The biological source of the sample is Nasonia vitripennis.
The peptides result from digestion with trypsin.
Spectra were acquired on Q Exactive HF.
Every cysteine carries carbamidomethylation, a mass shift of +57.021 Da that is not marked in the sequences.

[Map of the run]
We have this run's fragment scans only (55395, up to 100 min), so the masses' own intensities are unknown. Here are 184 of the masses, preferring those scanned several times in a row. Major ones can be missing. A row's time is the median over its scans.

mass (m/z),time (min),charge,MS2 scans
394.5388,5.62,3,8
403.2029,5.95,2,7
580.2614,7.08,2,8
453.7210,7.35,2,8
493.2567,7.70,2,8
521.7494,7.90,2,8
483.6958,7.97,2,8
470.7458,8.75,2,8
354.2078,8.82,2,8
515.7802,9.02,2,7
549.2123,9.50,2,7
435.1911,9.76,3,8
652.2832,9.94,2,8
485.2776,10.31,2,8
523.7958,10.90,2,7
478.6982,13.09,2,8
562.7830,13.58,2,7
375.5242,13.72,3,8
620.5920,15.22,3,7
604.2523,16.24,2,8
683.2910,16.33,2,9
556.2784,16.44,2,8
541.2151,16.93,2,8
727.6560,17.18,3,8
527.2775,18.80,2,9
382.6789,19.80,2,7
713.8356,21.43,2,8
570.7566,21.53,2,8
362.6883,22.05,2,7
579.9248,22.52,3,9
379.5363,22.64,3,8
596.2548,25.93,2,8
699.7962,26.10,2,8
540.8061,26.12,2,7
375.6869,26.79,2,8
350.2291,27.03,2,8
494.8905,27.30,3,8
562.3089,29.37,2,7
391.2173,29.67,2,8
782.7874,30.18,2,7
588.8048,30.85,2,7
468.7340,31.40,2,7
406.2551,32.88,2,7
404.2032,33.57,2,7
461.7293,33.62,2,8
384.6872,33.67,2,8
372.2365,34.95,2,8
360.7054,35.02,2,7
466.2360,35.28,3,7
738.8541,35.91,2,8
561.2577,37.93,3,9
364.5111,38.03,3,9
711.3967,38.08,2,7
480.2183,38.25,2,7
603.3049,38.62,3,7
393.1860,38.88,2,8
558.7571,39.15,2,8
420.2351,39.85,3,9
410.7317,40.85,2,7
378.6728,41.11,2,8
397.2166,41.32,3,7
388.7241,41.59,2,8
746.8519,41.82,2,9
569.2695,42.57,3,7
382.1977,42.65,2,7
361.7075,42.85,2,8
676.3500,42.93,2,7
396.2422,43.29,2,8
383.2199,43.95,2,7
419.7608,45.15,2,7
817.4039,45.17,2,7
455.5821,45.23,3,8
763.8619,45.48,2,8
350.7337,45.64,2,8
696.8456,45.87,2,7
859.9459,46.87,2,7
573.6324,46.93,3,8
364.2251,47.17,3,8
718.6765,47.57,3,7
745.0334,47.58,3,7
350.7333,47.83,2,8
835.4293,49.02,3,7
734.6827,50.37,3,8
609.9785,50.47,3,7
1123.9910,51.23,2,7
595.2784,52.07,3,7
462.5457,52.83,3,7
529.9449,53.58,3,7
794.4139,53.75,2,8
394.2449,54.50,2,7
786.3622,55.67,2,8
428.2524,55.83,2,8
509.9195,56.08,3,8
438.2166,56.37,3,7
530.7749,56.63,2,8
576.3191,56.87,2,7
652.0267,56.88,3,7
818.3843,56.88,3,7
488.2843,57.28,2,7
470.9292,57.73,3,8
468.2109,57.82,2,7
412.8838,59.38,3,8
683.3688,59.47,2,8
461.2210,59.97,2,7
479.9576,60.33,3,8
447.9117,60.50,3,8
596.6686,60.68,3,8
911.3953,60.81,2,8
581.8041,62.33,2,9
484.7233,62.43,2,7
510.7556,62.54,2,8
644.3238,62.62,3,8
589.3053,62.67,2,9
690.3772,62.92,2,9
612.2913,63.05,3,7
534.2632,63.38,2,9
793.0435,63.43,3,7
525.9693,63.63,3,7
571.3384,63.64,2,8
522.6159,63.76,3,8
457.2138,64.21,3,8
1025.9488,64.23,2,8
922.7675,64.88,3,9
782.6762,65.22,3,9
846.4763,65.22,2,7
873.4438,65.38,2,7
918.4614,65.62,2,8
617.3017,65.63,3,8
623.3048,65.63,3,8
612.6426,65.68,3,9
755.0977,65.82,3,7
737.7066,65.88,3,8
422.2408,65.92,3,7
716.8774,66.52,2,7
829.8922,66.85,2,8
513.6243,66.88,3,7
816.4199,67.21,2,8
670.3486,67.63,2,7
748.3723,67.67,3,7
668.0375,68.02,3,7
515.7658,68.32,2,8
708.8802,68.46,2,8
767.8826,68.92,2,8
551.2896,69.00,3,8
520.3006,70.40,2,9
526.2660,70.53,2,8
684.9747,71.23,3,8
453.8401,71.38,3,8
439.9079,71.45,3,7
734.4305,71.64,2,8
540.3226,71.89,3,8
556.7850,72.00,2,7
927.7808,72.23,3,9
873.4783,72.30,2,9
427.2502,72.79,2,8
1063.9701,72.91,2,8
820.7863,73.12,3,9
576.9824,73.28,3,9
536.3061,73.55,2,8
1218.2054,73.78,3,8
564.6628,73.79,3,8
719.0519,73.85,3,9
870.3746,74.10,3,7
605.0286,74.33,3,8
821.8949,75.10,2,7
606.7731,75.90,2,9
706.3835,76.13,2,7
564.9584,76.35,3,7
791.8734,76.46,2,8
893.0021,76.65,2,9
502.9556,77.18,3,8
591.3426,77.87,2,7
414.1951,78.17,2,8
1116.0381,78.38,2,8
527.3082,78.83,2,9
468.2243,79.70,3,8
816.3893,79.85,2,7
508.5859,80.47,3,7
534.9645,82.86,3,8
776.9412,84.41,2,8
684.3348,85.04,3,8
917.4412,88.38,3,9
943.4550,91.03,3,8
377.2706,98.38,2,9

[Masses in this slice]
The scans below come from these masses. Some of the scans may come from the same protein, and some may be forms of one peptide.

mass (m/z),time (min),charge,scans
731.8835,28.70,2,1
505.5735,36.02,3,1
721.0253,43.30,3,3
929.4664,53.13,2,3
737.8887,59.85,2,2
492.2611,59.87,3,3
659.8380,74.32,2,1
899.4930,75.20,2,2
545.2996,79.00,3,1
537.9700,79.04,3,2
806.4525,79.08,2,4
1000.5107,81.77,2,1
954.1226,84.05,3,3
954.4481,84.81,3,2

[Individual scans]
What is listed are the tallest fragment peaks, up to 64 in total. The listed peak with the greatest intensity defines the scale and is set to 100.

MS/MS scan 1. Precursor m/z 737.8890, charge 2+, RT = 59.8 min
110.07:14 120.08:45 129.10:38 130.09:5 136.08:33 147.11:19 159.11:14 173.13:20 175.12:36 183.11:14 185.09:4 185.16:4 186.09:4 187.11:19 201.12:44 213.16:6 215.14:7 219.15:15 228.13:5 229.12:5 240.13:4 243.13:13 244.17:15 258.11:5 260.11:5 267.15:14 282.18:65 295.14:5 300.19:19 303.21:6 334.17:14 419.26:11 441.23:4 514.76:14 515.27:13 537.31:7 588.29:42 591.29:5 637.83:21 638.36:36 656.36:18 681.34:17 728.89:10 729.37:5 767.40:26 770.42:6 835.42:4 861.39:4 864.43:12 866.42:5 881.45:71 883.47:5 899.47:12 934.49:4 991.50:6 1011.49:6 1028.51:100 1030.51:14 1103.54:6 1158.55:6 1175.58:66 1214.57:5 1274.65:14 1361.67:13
What it could be:
- ISVFFNETSFKR (99%)
Interpreted peaks: F immonium (120.08); SV-CO internal (159.11); a(2) (173.13); y(1) (175.12); b(2)-H2O (183.11); SV internal (187.11); b(2) (201.12); FF-CO internal (267.15); b(3)-H2O (282.18); FF internal (295.14); b(3) (300.19); y(2) (303.21); SVF internal (334.17); y(7)^2 (441.23); y(8)^2 (514.76); y(4) (537.31); y(9)^2 (588.29); y(10)^2 (637.83); y(5) (638.36); y(11)^2 (681.34); precursor-H2O^2 (728.89); precursor-NH3^2 (729.37); y(6) (767.40); y(7)-NH3 (864.43); y(7) (881.45); y(8)-NH3 (1011.49); y(8) (1028.51); y(9)-NH3 (1158.55); y(9) (1175.58); y(10) (1274.65); y(11) (1361.67)

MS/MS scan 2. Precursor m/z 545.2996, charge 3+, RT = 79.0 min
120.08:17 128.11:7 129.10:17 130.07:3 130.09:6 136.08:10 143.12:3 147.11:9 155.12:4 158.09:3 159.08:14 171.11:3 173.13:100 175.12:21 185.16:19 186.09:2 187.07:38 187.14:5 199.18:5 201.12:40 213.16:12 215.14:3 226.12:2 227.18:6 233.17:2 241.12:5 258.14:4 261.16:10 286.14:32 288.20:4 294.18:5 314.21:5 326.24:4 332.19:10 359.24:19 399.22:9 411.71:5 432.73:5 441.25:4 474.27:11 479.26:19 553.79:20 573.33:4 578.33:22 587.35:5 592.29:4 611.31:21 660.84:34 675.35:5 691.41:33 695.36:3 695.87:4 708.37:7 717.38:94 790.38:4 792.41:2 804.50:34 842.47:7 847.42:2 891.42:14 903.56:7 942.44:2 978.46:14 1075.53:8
What it could be:
- TVIVDLEPGTIDAIR with a sodium ion in place of a proton (+21.982 Da); the site is not settled (90%)
Interpreted peaks: y(1)-NH3 (158.09); GT internal (159.08); a(2) (173.13); y(1) (175.12); VI-CO internal (185.16); DA internal (187.07); TI-CO internal (187.14); b(2) (201.12); VI internal (213.16); TI internal (215.14); y(2) (288.20); y(5)^2 (294.18); b(3) (314.21); y(3) (359.24); y(4) (474.27); y(10)^2 (553.79); y(5) (587.35); y(11)^2 (611.31); y(12)^2 (660.84); y(13)-H2O^2 (708.37); y(13)^2 (717.38); b(7) (792.41); y(8) (842.47)

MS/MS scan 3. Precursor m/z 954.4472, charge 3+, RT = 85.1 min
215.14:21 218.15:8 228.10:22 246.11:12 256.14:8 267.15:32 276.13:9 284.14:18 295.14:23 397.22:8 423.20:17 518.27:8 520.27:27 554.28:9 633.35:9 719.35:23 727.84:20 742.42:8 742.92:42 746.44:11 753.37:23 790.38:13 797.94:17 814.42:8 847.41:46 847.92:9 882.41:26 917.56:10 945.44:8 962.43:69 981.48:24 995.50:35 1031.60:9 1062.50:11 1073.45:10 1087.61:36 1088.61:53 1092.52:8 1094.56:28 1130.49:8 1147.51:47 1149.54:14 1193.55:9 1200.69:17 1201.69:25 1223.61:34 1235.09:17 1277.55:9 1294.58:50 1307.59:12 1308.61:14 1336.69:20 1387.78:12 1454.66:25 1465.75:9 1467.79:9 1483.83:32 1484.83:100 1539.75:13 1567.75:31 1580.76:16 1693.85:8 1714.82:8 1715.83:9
What it could be:
- SSAFGDLFRPDNFIFGQN[Deamidated]GASNNWAK (99%)
Interpreted peaks: y(2) (218.15); b(3)-H2O (228.10); b(3) (246.11); AFG internal (276.13); y(4) (518.27); y(6) (719.35); b(13)^2 (727.84); y(7) (790.38); y(8) (847.41); y(9) (962.43); b(9) (981.48); y(10)-NH3 (1073.45); y(19)^2 (1092.52); y(11)-NH3 (1130.49); y(11) (1147.51); b(11) (1193.55); y(22)^2 (1235.09); y(12)-NH3 (1277.55); y(12) (1294.58); b(12) (1307.59); y(23)^2 (1308.61); b(13) (1454.66); a(14) (1539.75); b(14) (1567.75); b(15) (1714.82); b(15) M+1 (1715.83)

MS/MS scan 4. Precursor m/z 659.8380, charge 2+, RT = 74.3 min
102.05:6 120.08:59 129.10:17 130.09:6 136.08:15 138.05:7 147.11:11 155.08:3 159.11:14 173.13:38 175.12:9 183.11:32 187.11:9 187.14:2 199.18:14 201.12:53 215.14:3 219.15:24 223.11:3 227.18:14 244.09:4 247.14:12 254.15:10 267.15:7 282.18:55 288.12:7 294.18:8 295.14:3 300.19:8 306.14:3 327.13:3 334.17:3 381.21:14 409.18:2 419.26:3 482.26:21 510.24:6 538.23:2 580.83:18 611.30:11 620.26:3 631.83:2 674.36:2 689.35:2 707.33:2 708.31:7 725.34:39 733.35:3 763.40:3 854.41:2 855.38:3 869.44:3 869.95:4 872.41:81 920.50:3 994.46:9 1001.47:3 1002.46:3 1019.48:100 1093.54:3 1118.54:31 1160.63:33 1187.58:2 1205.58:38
Relative to scan 1, this peptide measures about 156.10 Da lighter. The peaks in common include that scan's b(2) and b(3). Moved by the same mass: that scan's y(2) to 147.11 (y(1) here), y(4) to 381.21 (y(3) here), y(5) to 482.26 (y(4) here), y(6) to 611.30 (y(5) here), y(7) to 725.34 (y(6) here).
What it could be:
- ISVFFNETSFK (99%)
Interpreted peaks: E immonium (102.05); F immonium (120.08); y(1)-H2O (129.10); y(1)-NH3 (130.09); y(1) (147.11); SV-CO internal (159.11); a(2) (173.13); b(2)-H2O (183.11); SV internal (187.11); b(2) (201.12); VF-CO internal (219.15); NE internal (244.09); VF internal (247.14); FF-CO internal (267.15); b(3)-H2O (282.18); y(2) (294.18); FF internal (295.14); b(3) (300.19); SVF internal (334.17); y(3) (381.21); FFN internal (409.18); y(4) (482.26); y(8)^2 (510.24); FFNE internal (538.23); y(5) (611.30); y(6)-H2O (707.33); y(6)-NH3 (708.31); y(6) (725.34); y(7)-NH3 (855.38); y(7) (872.41); y(8)-H2O (1001.47); y(8)-NH3 (1002.46); y(8) (1019.48); y(9) (1118.54); y(10)-H2O (1187.58); y(10) (1205.58)

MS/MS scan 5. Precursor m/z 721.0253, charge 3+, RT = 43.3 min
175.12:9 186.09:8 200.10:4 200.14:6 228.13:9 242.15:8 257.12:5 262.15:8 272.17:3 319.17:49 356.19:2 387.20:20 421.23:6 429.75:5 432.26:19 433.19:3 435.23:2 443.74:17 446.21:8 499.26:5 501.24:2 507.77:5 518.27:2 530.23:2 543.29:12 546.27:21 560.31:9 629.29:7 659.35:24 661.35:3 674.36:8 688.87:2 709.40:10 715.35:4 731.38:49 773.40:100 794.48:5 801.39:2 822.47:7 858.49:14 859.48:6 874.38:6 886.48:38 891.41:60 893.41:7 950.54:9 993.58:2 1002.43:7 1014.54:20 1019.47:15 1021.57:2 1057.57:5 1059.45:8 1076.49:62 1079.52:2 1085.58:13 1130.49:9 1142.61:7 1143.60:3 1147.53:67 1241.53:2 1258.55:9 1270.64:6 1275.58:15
What it could be:
- M[Oxidation]REILNIQAGQCGNQIGSR (99%)
Interpreted peaks: y(1) (175.12); GQ internal (186.09); QA internal (200.10); LN-CO internal (200.14); LN internal (228.13); IQ internal (242.15); QAG internal (257.12); y(2) (262.15); y(3) (319.17); NIQ internal (356.19); b(6)^2 (387.20); y(4) (432.26); b(3) (433.19); b(7)-NH3^2 (435.23); b(7)^2 (443.74); y(8)^2 (446.21); b(8)-NH3^2 (499.26); y(9)-H2O^2 (501.24); b(8)^2 (507.77); a(4) (518.27); y(10)-NH3^2 (530.23); b(9)^2 (543.29); b(4) (546.27); y(5) (560.31); y(12)-H2O^2 (629.29); b(5) (659.35); y(6) (674.36); b(6)-CH4SO (709.40); precursor-NH3^3 (715.35); y(7) (731.38); b(6) (773.40); a(7) (858.49); y(8)-NH3 (874.38); b(7) (886.48); y(8) (891.41); b(8)-CH4SO (950.54); b(8) (1014.54); y(9) (1019.47); y(10) (1076.49); b(9) (1085.58); y(11)-NH3 (1130.49); y(11) (1147.53); y(12)-NH3 (1258.55); b(11) (1270.64); y(12) (1275.58)

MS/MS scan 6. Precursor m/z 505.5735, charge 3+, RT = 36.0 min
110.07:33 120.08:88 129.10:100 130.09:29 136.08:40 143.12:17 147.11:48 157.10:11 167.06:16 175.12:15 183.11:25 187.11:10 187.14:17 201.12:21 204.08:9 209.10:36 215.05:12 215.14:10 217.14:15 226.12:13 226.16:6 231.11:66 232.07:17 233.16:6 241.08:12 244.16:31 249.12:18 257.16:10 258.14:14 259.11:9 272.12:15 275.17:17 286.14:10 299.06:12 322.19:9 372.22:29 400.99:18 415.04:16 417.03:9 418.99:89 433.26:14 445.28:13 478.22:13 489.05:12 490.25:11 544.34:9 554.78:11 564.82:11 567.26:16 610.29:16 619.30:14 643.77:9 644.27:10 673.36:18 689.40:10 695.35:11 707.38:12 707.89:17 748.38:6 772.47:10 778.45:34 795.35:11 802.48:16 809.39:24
What it could be:
- EFEEAVNKYCPK as its M+1 isotope (99%)
Interpreted peaks: F immonium (120.08); y(1)-H2O (129.10); y(1)-NH3 (130.09); Y immonium (136.08); y(1) (147.11); y(2)-H2O (226.16); y(2) (244.16); a(2) (249.12); b(2)-H2O (259.11); y(8)^2 (490.25); y(9)^2 (554.78); y(4) (567.26); y(10)-H2O^2 (610.29); y(10)^2 (619.30); y(5) (695.35); y(6) (809.39)

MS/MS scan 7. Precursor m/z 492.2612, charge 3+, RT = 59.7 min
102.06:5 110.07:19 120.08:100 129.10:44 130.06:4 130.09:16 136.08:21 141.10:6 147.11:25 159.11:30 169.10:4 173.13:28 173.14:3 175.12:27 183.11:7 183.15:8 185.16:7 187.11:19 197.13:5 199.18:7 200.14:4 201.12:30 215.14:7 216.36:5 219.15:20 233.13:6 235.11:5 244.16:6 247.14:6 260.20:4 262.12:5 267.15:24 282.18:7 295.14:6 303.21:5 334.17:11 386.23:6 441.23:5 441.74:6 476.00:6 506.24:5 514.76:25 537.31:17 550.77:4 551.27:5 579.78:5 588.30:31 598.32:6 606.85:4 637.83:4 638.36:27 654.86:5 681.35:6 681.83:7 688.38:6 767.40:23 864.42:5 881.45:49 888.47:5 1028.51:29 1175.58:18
The same neutral mass as scan 1, at another charge and at about the same time. Shared peaks include that scan's y(7), y(7)^2, y(8), y(8)^2, y(9), y(9)^2, y(10)^2 and y(11)^2.
What it could be:
- ISVFFNETSFKR (99%)
Interpreted peaks: E immonium (102.06); F immonium (120.08); SV-CO internal (159.11); SV-H2O internal (169.10); a(2) (173.13); y(1) (175.12); b(2)-H2O (183.11); SV internal (187.11); b(2) (201.12); VF-CO internal (219.15); SF internal (235.11); VF internal (247.14); FN internal (262.12); FF-CO internal (267.15); b(3)-H2O (282.18); FF internal (295.14); y(2) (303.21); SVF internal (334.17); y(7)^2 (441.23); y(8)-NH3^2 (506.24); y(8)^2 (514.76); y(4) (537.31); y(9)-NH3^2 (579.78); y(9)^2 (588.30); y(10)^2 (637.83); y(5) (638.36); y(11)^2 (681.35); y(6) (767.40); y(7)-NH3 (864.42); y(7) (881.45); y(8) (1028.51); y(9) (1175.58)

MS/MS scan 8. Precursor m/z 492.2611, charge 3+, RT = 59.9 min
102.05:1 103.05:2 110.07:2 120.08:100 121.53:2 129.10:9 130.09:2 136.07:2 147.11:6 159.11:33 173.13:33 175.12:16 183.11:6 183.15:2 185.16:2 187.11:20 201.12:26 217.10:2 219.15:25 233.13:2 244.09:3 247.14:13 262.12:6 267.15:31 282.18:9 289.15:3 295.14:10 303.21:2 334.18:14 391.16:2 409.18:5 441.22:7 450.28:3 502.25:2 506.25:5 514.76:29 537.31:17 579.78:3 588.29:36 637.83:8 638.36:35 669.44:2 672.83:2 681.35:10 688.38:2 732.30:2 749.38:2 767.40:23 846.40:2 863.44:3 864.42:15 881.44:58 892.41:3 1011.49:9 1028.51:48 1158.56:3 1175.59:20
The same precursor as scan 7 and at about the same time. The peaks in common include that scan's y(7), y(7)^2, y(8), y(8)^2, y(9), y(9)^2, y(10)^2 and y(11)^2.
What it could be:
- ISVFFNETSFKR (99%)
Interpreted peaks: E immonium (102.05); F immonium (120.08); SV-CO internal (159.11); a(2) (173.13); y(1) (175.12); b(2)-H2O (183.11); SV internal (187.11); b(2) (201.12); VF-CO internal (219.15); NE internal (244.09); VF internal (247.14); FN internal (262.12); FF-CO internal (267.15); b(3)-H2O (282.18); FF internal (295.14); y(2) (303.21); SVF internal (334.18); FNE internal (391.16); FFN internal (409.18); y(7)^2 (441.22); y(3) (450.28); y(8)-NH3^2 (506.25); y(8)^2 (514.76); y(4) (537.31); y(9)-NH3^2 (579.78); y(9)^2 (588.29); y(10)^2 (637.83); y(5) (638.36); y(11)-NH3^2 (672.83); y(11)^2 (681.35); y(6) (767.40); y(7)-H2O (863.44); y(7)-NH3 (864.42); y(7) (881.44); y(8)-NH3 (1011.49); y(8) (1028.51); y(9)-NH3 (1158.56); y(9) (1175.59)

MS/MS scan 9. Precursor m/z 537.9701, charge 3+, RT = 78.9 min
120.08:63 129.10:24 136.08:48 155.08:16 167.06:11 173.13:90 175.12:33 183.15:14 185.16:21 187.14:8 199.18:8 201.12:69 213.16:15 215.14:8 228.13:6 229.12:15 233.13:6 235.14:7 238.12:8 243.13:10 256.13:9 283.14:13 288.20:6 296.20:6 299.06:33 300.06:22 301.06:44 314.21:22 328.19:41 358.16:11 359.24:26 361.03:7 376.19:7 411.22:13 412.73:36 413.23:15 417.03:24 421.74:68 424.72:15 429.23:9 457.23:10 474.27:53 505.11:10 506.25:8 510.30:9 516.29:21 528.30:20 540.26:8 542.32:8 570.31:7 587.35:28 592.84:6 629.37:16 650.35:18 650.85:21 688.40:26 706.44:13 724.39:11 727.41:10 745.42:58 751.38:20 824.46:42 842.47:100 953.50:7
Relative to scan 2, the neutral mass is about 21.99 Da lighter. The peaks in common include scan 2's b(2), b(3), y(1), y(2), y(3), y(4), y(5) and y(8).
What it could be:
- TVIVDLEPGTIDAIR (98%)
Interpreted peaks: PG internal (155.08); a(2) (173.13); y(1) (175.12); VI-CO internal (185.16); TI-CO internal (187.14); b(2) (201.12); VI internal (213.16); TI internal (215.14); DL internal (229.12); PGT-H2O internal (238.12); LE internal (243.13); PGT internal (256.13); y(2) (288.20); b(3)-H2O (296.20); b(3) (314.21); IVD internal (328.19); DLE internal (358.16); y(3) (359.24); y(8)-H2O^2 (412.73); y(8)-NH3^2 (413.23); y(8)^2 (421.74); VDLE internal (457.23); y(4) (474.27); b(5) (528.30); y(5) (587.35); y(6) (688.40); y(7)-H2O (727.41); y(7) (745.42); y(8)-H2O (824.46); y(8) (842.47); y(9)-H2O (953.50)

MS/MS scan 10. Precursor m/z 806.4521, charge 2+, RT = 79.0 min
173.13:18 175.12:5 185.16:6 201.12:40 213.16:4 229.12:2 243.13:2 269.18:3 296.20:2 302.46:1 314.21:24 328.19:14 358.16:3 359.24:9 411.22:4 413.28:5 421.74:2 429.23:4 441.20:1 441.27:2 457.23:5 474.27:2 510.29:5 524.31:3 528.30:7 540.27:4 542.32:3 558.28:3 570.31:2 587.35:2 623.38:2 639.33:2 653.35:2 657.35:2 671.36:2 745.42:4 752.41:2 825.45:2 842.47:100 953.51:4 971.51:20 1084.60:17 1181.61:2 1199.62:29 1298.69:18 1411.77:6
The same neutral mass as scan 9, in a different charge state and at about the same time. The peaks in common include that scan's b(5), y(1), y(3), y(4), y(5), y(7), y(8) and y(8)^2.
What it could be:
- TVIVDLEPGTIDAIR (99%)
Interpreted peaks: a(2) (173.13); y(1) (175.12); VI-CO internal (185.16); b(2) (201.12); VI internal (213.16); DL internal (229.12); LE internal (243.13); b(3)-H2O (296.20); b(3) (314.21); IVD internal (328.19); DLE internal (358.16); y(3) (359.24); b(4) (413.28); y(8)^2 (421.74); IVDL internal (441.27); VDLE internal (457.23); y(4) (474.27); b(5)-H2O (510.29); b(5) (528.30); y(5) (587.35); b(6)-H2O (623.38); y(7) (745.42); b(7)-H2O (752.41); y(8)-NH3 (825.45); y(8) (842.47); y(9)-H2O (953.51); y(9) (971.51); y(10) (1084.60); y(11)-H2O (1181.61); y(11) (1199.62); y(12) (1298.69); y(13) (1411.77)

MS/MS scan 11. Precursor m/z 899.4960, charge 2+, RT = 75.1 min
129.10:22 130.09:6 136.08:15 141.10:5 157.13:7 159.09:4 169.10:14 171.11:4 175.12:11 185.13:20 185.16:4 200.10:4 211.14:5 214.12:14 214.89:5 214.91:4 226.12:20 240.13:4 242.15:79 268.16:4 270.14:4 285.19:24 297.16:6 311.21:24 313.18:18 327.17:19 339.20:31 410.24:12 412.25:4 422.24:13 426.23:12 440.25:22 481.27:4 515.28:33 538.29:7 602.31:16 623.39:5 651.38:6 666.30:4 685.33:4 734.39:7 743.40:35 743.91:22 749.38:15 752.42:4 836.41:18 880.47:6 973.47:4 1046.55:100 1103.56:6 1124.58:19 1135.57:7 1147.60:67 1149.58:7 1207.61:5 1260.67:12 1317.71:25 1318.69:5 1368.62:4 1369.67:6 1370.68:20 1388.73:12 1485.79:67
What it could be:
- ALGAPAGITPISFSPAAEK (90%)
Interpreted peaks: y(1)-H2O (129.10); y(1)-NH3 (130.09); AP-CO internal (141.10); a(2) (157.13); AP internal (169.10); LG internal (171.11); b(2) (185.13); PI internal (211.14); GAP internal (226.12); APA internal (240.13); b(3) (242.15); a(4) (285.19); GAPA internal (297.16); b(4) (313.18); SPAA internal (327.17); LGAP internal (339.20); b(5) (410.24); b(6) (481.27); y(5) (515.28); b(7) (538.29); y(6) (602.31); a(8) (623.39); b(8) (651.38); y(15)-H2O^2 (734.39); y(15)^2 (743.40); y(7) (749.38); b(9) (752.42); y(8) (836.41); y(10) (1046.55); y(11) (1147.60); y(12) (1260.67); y(13) (1317.71); y(14) (1388.73); y(15) (1485.79)

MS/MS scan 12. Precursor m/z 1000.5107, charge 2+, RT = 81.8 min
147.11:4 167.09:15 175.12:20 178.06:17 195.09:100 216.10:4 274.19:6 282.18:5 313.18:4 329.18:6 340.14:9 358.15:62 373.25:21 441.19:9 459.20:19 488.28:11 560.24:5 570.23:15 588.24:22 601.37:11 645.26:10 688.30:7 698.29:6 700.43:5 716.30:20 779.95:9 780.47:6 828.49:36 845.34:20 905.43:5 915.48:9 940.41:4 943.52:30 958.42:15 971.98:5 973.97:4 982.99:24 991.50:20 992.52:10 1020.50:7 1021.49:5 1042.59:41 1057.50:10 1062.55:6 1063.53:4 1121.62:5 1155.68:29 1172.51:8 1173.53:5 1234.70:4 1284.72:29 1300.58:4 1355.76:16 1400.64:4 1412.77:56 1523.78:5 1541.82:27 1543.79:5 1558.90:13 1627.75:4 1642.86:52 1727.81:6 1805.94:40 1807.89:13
What it could be:
- GHYTEGAEIVDQVLDVVR (99%)
Interpreted peaks: a(2) (167.09); y(1) (175.12); b(2) (195.09); y(2) (274.19); b(3)-H2O (340.14); b(3) (358.15); y(3) (373.25); b(4)-H2O (441.19); b(4) (459.20); y(4) (488.28); a(5) (560.24); b(5)-H2O (570.23); b(5) (588.24); y(5) (601.37); b(6) (645.26); a(7) (688.30); b(7)-H2O (698.29); y(6) (700.43); b(7) (716.30); y(7) (828.49); b(8) (845.34); b(9)-H2O (940.41); y(8) (943.52); b(9) (958.42); y(17)^2 (971.98); precursor-H2O^2 (991.50); y(9) (1042.59); b(10) (1057.50); y(10) (1155.68); b(11) (1172.51); y(11) (1284.72); b(12) (1300.58); y(12) (1355.76); y(13) (1412.77); y(14) (1541.82); b(15) (1627.75); y(15) (1642.86); y(16) (1805.94); b(17)-H2O (1807.89)

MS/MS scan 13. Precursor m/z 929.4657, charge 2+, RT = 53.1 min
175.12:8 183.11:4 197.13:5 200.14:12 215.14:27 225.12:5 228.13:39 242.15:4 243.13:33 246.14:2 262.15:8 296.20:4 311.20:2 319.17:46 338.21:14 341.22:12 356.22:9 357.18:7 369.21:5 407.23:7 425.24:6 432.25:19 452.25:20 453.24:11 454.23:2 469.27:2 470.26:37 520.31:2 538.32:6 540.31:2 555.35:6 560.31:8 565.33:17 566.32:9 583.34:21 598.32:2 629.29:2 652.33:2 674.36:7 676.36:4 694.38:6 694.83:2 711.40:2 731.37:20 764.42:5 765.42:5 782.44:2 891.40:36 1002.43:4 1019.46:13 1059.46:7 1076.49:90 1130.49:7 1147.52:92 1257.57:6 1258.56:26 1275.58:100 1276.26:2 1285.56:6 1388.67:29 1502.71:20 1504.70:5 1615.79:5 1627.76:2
Against scan 5, the neutral mass is about 303.14 Da lighter. The peaks in common include that scan's y(5), y(6), y(7), y(8), y(9), y(10), y(11) and y(12). Moved by the same mass: scan 5's b(4) to 243.13 (b(2) here), b(5) to 356.22 (b(3) here), b(6) to 470.26 (b(4) here), b(7) to 583.34 (b(5) here), b(8) to 711.40 (b(6) here).
What it could be:
- EILNIQAGQCGNQIGSR (99%)
Interpreted peaks: y(1) (175.12); LN-CO internal (200.14); a(2) (215.14); b(2)-H2O (225.12); LN internal (228.13); IQ internal (242.15); b(2) (243.13); y(2) (262.15); y(3) (319.17); b(3)-H2O (338.21); ILN internal (341.22); b(3) (356.22); y(4) (432.25); b(4)-H2O (452.25); b(4)-NH3 (453.24); LNIQ internal (469.27); b(4) (470.26); a(5) (555.35); y(5) (560.31); b(5)-H2O (565.33); b(5)-NH3 (566.32); b(5) (583.34); y(12)-H2O^2 (629.29); y(6) (674.36); b(6)-NH3 (694.38); y(13)^2 (694.83); b(6) (711.40); y(7) (731.37); b(7)-H2O (764.42); b(7)-NH3 (765.42); b(7) (782.44); y(8) (891.40); y(9)-NH3 (1002.43); y(9) (1019.46); y(10)-NH3 (1059.46); y(10) (1076.49); y(11)-NH3 (1130.49); y(11) (1147.52); y(12)-H2O (1257.57); y(12)-NH3 (1258.56); y(12) (1275.58); y(13) (1388.67); y(14) (1502.71); y(15) (1615.79)

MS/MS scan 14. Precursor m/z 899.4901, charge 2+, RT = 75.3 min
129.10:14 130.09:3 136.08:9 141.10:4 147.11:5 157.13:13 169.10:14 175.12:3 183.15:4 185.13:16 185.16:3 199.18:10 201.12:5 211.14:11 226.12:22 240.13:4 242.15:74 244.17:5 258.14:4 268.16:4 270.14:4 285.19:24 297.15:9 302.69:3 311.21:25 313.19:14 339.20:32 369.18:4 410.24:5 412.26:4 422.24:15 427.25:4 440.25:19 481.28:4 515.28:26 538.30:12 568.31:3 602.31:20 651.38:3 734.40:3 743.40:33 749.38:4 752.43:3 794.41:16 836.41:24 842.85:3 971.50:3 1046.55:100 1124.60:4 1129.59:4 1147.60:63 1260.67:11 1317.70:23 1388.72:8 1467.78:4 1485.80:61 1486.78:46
Same precursor as scan 11 and at about the same time. Recurring here: that scan's y(7), y(8), y(10), y(11), y(12), y(13), y(15) and y(15)^2.
What it could be:
- ALGAPAGITPISFSPAAEK (99%)
Interpreted peaks: y(1)-H2O (129.10); y(1)-NH3 (130.09); AP-CO internal (141.10); y(1) (147.11); a(2) (157.13); AP internal (169.10); PI-CO internal (183.15); b(2) (185.13); IS internal (201.12); PI internal (211.14); GAP internal (226.12); APA internal (240.13); b(3) (242.15); y(2)-H2O (258.14); a(4) (285.19); GAPA internal (297.15); b(4) (313.19); LGAP internal (339.20); PAAE internal (369.18); b(5) (410.24); PAGIT internal (440.25); b(6) (481.28); y(5) (515.28); b(7) (538.30); y(6) (602.31); b(8) (651.38); y(15)-H2O^2 (734.40); y(15)^2 (743.40); y(7) (749.38); b(9) (752.43); y(8) (836.41); y(10) (1046.55); y(11)-H2O (1129.59); y(11) (1147.60); y(12) (1260.67); y(13) (1317.70); y(15)-H2O (1467.78); y(15) (1485.80)

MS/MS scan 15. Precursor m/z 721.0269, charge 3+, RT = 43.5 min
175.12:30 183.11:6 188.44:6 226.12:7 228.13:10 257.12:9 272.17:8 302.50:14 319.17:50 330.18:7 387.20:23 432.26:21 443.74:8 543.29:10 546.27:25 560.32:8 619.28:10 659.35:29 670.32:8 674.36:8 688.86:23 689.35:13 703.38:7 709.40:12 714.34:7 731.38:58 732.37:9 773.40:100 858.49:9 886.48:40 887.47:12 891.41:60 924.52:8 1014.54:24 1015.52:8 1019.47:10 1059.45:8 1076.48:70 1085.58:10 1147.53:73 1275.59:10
The same precursor as scan 5 and at about the same time. The peaks in common include that scan's y(5), y(6), y(7), y(8), y(9), y(10), y(11) and y(12).
What it could be:
- M[Oxidation]REILNIQAGQCGNQIGSR (99%)
Interpreted peaks: y(1) (175.12); LN internal (228.13); QAG internal (257.12); y(3) (319.17); b(5)^2 (330.18); b(6)^2 (387.20); y(4) (432.26); b(7)^2 (443.74); b(9)^2 (543.29); b(4) (546.27); y(5) (560.32); b(5) (659.35); y(6) (674.36); b(6)-CH4SO (709.40); y(7)-NH3 (714.34); y(7) (731.38); b(6) (773.40); a(7) (858.49); b(7) (886.48); y(8) (891.41); b(8) (1014.54); y(9) (1019.47); y(10)-NH3 (1059.45); y(10) (1076.48); b(9) (1085.58); y(11) (1147.53); y(12) (1275.59)

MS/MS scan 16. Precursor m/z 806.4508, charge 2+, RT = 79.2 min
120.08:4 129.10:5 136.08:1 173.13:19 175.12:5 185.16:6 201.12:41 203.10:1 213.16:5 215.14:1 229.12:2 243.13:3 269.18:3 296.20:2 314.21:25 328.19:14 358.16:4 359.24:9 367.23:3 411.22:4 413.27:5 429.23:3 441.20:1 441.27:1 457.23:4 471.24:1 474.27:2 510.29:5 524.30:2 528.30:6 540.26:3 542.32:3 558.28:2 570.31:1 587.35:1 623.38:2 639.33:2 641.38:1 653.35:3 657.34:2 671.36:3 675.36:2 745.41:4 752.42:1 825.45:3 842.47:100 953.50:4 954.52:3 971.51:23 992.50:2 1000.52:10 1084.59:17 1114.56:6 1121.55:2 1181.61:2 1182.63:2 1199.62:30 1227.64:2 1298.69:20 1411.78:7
The same neutral mass as scan 9, in a different charge state and at about the same time. Shared peaks include scan 9's b(3), b(5), y(1), y(3), y(4), y(5), y(7) and y(8).
What it could be:
- TVIVDLEPGTIDAIR (99%)
Interpreted peaks: a(2) (173.13); y(1) (175.12); VI-CO internal (185.16); b(2) (201.12); VI internal (213.16); TI internal (215.14); DL internal (229.12); LE internal (243.13); b(3)-H2O (296.20); b(3) (314.21); IVD internal (328.19); DLE internal (358.16); y(3) (359.24); b(4) (413.27); IVDL internal (441.27); y(4) (474.27); b(5)-H2O (510.29); b(5) (528.30); y(5) (587.35); b(6)-H2O (623.38); b(6) (641.38); y(7) (745.41); b(7)-H2O (752.42); y(8)-NH3 (825.45); y(8) (842.47); y(9)-H2O (953.50); y(9) (971.51); y(10) (1084.59); y(11)-H2O (1181.61); y(11) (1199.62); y(12) (1298.69); y(13) (1411.78)

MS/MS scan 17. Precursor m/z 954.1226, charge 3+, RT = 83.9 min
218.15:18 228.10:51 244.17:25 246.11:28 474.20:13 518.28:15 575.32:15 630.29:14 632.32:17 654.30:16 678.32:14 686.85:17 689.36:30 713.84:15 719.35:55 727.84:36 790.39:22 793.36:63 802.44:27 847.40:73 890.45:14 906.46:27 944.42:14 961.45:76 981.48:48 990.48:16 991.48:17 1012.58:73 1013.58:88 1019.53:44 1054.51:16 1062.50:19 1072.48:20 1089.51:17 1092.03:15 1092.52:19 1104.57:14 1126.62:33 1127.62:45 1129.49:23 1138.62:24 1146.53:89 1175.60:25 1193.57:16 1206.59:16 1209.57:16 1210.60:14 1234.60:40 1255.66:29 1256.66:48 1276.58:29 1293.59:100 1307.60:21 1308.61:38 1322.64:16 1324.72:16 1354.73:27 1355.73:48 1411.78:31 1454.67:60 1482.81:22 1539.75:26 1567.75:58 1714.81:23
Against scan 3, the neutral mass is about 0.97 Da lighter. Recurring here: scan 3's b(13)^2, b(14), b(15), y(2), y(4), y(6), y(7) and y(8). Shifted by that mass, divided by the ion's charge: scan 3's y(9) to 961.45, y(11) to 1146.53, y(12) to 1293.59, y(19)^2 to 1092.03, y(22)^2 to 1234.60.
What it could be:
- SSAFGDLFRPDNFIFGQNGASNNWAK (99%)
Interpreted peaks: y(2) (218.15); b(3)-H2O (228.10); b(3) (246.11); PDNF internal (474.20); y(4) (518.28); y(5) (632.32); b(12)^2 (654.30); b(7) (678.32); y(6) (719.35); b(13)^2 (727.84); y(7) (790.39); y(8) (847.40); y(9)-NH3 (944.42); y(9) (961.45); b(9) (981.48); b(20)-H2O^2 (1062.50); y(10)-NH3 (1072.48); y(10) (1089.51); y(19)^2 (1092.03); y(11)-NH3 (1129.49); y(11) (1146.53); b(11) (1193.57); y(22)^2 (1234.60); y(12)-NH3 (1276.58); y(12) (1293.59); b(12) (1307.60); b(13) (1454.67); a(14) (1539.75); b(14) (1567.75); b(15) (1714.81)
Looks chimeric with: LGKAEEYAQLAQSIVENPLLNGETIR (3+, m/z 952.84): y(6) (689.36); y(7) (802.44); b(9) (990.48); y(9) (1012.58); y(10) (1126.62); y(11) (1255.66); y(12) (1354.73)

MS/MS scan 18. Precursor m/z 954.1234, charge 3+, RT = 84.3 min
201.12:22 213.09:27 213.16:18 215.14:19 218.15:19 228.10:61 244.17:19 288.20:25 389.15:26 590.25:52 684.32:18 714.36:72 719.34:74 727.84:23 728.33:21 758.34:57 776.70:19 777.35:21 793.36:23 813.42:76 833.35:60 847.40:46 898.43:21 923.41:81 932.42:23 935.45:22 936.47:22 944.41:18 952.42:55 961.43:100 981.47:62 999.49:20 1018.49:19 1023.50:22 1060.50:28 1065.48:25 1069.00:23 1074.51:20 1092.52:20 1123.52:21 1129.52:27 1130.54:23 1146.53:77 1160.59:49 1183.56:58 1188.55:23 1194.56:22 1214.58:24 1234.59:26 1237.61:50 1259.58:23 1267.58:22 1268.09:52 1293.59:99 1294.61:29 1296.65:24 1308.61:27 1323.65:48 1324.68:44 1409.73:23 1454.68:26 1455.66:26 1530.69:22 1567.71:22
The same precursor as scan 17 and at about the same time. The peaks in common include scan 17's b(13)^2, y(2), y(6), y(8), y(9), y(11), y(12) and y(22)^2.
What it could be:
- SSAFGDLFRPDNFIFGQNGASNNWAK (90%)
Interpreted peaks: y(2)-NH3 (201.12); y(2) (218.15); b(3)-H2O (228.10); y(6) (719.34); b(13)^2 (727.84); y(8) (847.40); y(9)-NH3 (944.41); y(9) (961.43); b(9) (981.47); y(18)^2 (1018.49); b(10)-H2O (1060.50); y(11)-NH3 (1129.52); y(11) (1146.53); y(22)^2 (1234.59); y(12) (1293.59); b(13) (1454.68)

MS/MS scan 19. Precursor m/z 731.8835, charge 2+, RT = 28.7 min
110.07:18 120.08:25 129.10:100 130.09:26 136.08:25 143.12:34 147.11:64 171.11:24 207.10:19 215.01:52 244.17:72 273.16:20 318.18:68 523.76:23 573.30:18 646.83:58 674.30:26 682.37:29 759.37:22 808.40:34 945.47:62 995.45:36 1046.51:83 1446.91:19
What it could be:
- AVFVTHSESSTGLK (90%)
Interpreted peaks: H immonium (110.07); F immonium (120.08); y(1)-H2O (129.10); y(1)-NH3 (130.09); a(2) (143.12); y(1) (147.11); b(2) (171.11); b(3) (318.18); y(10)^2 (523.76); y(11)^2 (573.30); y(12)^2 (646.83); y(8) (808.40); y(9) (945.47); y(10) (1046.51)

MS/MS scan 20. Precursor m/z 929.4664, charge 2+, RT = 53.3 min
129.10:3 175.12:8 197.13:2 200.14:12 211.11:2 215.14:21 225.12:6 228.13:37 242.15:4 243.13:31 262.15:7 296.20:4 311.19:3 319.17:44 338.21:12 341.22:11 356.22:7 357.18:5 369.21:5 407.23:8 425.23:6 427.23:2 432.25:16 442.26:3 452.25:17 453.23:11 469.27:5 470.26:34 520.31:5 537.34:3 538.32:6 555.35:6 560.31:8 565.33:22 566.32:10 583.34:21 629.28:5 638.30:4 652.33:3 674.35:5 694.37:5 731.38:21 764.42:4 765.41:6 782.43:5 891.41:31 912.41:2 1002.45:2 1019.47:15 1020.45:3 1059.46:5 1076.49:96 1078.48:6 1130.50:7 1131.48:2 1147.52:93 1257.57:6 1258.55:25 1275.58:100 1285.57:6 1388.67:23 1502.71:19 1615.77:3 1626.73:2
Same precursor as scan 13 and at about the same time. Shared peaks include that scan's y(7), y(8), y(9), y(10), y(11), y(12), y(13) and y(14).
What it could be:
- EILNIQAGQCGNQIGSR (99%)
Interpreted peaks: y(1) (175.12); LN-CO internal (200.14); a(2) (215.14); b(2)-H2O (225.12); LN internal (228.13); IQ internal (242.15); b(2) (243.13); y(2) (262.15); y(3) (319.17); b(3)-H2O (338.21); ILN internal (341.22); b(3) (356.22); NIQA internal (427.23); y(4) (432.25); a(4) (442.26); b(4)-H2O (452.25); b(4)-NH3 (453.23); LNIQ internal (469.27); b(4) (470.26); a(5) (555.35); y(5) (560.31); b(5)-H2O (565.33); b(5) (583.34); y(12)-H2O^2 (629.28); y(12)^2 (638.30); y(6) (674.35); b(6)-NH3 (694.37); y(7) (731.38); b(7)-NH3 (765.41); b(7) (782.43); y(8) (891.41); y(9) (1019.47); y(10)-NH3 (1059.46); y(10) (1076.49); y(11)-NH3 (1130.50); y(11) (1147.52); y(12)-H2O (1257.57); y(12)-NH3 (1258.55); y(12) (1275.58); y(13) (1388.67); y(14) (1502.71)

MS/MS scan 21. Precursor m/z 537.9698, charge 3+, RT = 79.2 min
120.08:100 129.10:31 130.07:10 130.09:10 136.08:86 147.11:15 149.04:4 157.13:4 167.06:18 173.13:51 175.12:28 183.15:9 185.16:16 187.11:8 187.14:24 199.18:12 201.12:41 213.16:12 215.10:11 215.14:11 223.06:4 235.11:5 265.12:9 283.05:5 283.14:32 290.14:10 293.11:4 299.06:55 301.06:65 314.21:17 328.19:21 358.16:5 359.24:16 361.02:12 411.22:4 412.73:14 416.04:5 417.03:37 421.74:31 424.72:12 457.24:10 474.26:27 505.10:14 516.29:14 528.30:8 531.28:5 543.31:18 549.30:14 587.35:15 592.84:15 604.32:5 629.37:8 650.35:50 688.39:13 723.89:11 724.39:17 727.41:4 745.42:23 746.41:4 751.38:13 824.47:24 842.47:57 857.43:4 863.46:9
Same neutral mass as scan 16, in a different charge state and at about the same time. The peaks in common include scan 16's b(3), b(5), y(1), y(3), y(4), y(5), y(7) and y(8).
What it could be:
- TVIVDLEPGTIDAIR (99%)
Interpreted peaks: a(2) (173.13); y(1) (175.12); b(2) (201.12); b(3) (314.21); IVD internal (328.19); DLE internal (358.16); y(3) (359.24); y(8)-H2O^2 (412.73); y(8)^2 (421.74); y(4)-NH3 (457.24); y(4) (474.26); b(5) (528.30); y(5) (587.35); y(6) (688.39); y(7)-H2O (727.41); y(7) (745.42); y(8)-H2O (824.47); y(8) (842.47)

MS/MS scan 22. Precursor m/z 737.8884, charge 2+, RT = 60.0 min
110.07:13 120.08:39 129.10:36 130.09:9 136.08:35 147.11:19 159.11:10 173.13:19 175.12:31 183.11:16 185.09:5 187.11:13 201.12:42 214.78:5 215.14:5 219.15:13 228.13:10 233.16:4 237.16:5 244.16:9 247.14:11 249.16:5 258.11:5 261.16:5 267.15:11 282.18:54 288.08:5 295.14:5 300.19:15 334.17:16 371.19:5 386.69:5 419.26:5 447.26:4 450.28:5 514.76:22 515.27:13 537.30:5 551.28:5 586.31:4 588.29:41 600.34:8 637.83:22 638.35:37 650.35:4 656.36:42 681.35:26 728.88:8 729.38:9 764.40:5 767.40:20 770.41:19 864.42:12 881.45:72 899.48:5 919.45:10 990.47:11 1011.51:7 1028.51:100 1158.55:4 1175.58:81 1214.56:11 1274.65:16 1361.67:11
Same neutral mass as scan 7, in a different charge state and at about the same time. The peaks in common include scan 7's y(6), y(7), y(8), y(8)^2, y(9), y(9)^2, y(10)^2 and y(11)^2.
What it could be:
- ISVFFNETSFKR (99%)
Interpreted peaks: F immonium (120.08); SV-CO internal (159.11); a(2) (173.13); y(1) (175.12); b(2)-H2O (183.11); SV internal (187.11); b(2) (201.12); VF-CO internal (219.15); VF internal (247.14); FF-CO internal (267.15); b(3)-H2O (282.18); FF internal (295.14); b(3) (300.19); SVF internal (334.17); a(4) (419.26); b(4) (447.26); y(3) (450.28); y(8)^2 (514.76); y(9)^2 (588.29); y(10)^2 (637.83); y(5) (638.35); y(11)^2 (681.35); precursor-H2O^2 (728.88); precursor-NH3^2 (729.38); y(6) (767.40); y(7)-NH3 (864.42); y(7) (881.45); y(8) (1028.51); y(9)-NH3 (1158.55); y(9) (1175.58); y(10) (1274.65); y(11) (1361.67)

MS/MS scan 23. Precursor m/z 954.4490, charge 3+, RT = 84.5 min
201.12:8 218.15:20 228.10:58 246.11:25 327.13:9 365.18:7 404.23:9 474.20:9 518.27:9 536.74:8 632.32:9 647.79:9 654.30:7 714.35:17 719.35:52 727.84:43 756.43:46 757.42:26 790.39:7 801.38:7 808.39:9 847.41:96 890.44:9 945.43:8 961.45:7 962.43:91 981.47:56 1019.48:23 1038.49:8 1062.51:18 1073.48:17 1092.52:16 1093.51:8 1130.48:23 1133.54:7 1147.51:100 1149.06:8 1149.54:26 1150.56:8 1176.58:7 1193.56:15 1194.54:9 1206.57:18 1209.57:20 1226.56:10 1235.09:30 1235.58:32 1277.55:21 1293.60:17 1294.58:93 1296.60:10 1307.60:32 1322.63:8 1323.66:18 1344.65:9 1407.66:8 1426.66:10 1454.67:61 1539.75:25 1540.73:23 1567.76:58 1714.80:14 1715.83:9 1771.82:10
Same precursor as scan 3. Recurring here: that scan's y(6), y(7), y(8), y(9), y(11), y(12), y(19)^2 and y(22)^2.
What it could be:
- SSAFGDLFRPDNFIFGQN[Deamidated]GASNNWAK (99%)
Interpreted peaks: y(2)-NH3 (201.12); y(2) (218.15); b(3)-H2O (228.10); b(3) (246.11); PDN internal (327.13); y(3) (404.23); PDNF internal (474.20); y(4) (518.27); y(10)-H2O^2 (536.74); y(5) (632.32); y(12)^2 (647.79); b(12)^2 (654.30); y(6) (719.35); b(13)^2 (727.84); y(7) (790.39); y(8) (847.41); y(9) (962.43); b(9) (981.47); y(10)-NH3 (1073.48); y(19)^2 (1092.52); y(11)-NH3 (1130.48); y(11) (1147.51); y(20)^2 (1149.06); b(11) (1193.56); y(21)^2 (1206.57); y(22)-NH3^2 (1226.56); y(22)^2 (1235.09); y(12)-NH3 (1277.55); y(12) (1294.58); b(12) (1307.60); y(13) (1407.66); b(13) (1454.67); a(14) (1539.75); b(14) (1567.76); b(15) (1714.80); b(16) (1771.82)

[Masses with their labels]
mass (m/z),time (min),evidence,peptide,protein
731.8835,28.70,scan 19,AVFVTHSESSTGLK,Alanine--glyoxylate aminotransferase (A0A7M7M6E8)
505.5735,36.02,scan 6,EFEEAVNKYCPK as its M+1 isotope,Alanine--glyoxylate aminotransferase (A0A7M7M6E8)
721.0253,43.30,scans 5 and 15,M[Oxidation]REILNIQAGQCGNQIGSR,Tubulin beta chain (A0A7M7LMH5)
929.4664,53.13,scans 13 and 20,EILNIQAGQCGNQIGSR,Tubulin beta chain (A0A7M7LMH5)
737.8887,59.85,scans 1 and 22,ISVFFNETSFKR,Tubulin beta chain (A0A7M7LMH5)
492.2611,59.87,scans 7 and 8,ISVFFNETSFKR,Tubulin beta chain (A0A7M7LMH5)
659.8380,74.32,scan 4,ISVFFNETSFK,Tubulin beta chain (A0A7M7LMH5)
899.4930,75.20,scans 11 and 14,ALGAPAGITPISFSPAAEK,Alanine--glyoxylate aminotransferase (A0A7M7M6E8)
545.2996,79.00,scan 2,"TVIVDLEPGTIDAIR, carrying a sodium ion in place of a proton (+21.982 Da) at an undetermined site",Tubulin beta chain (A0A7M7LMH5)
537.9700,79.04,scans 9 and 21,TVIVDLEPGTIDAIR,Tubulin beta chain (A0A7M7LMH5)
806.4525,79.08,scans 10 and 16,TVIVDLEPGTIDAIR,Tubulin beta chain (A0A7M7LMH5)
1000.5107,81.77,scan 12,GHYTEGAEIVDQVLDVVR,Tubulin beta chain (A0A7M7LMH5)
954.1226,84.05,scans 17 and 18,SSAFGDLFRPDNFIFGQNGASNNWAK,Tubulin beta chain (A0A7M7LMH5)
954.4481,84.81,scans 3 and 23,SSAFGDLFRPDNFIFGQN[Deamidated]GASNNWAK,Tubulin beta chain (A0A7M7LMH5)

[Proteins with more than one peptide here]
- Scans 1, 2, 3, 4, 5, 7, 8, 9, 10, 12, 13, 15, 16, 17, 18, 20, 21, 22 and 23: 7 peptides of Tubulin beta chain (100113958, A0A7M7LMH5). These scans cover residues 1-19, 47-58 and 63-121 of its 448 residues.
- Scans 6, 11, 14 and 19: 3 peptides of Alanine--glyoxylate aminotransferase (103316660, A0A7M7M6E8). These scans cover residues 134-159 and 206-224 of its 400 residues.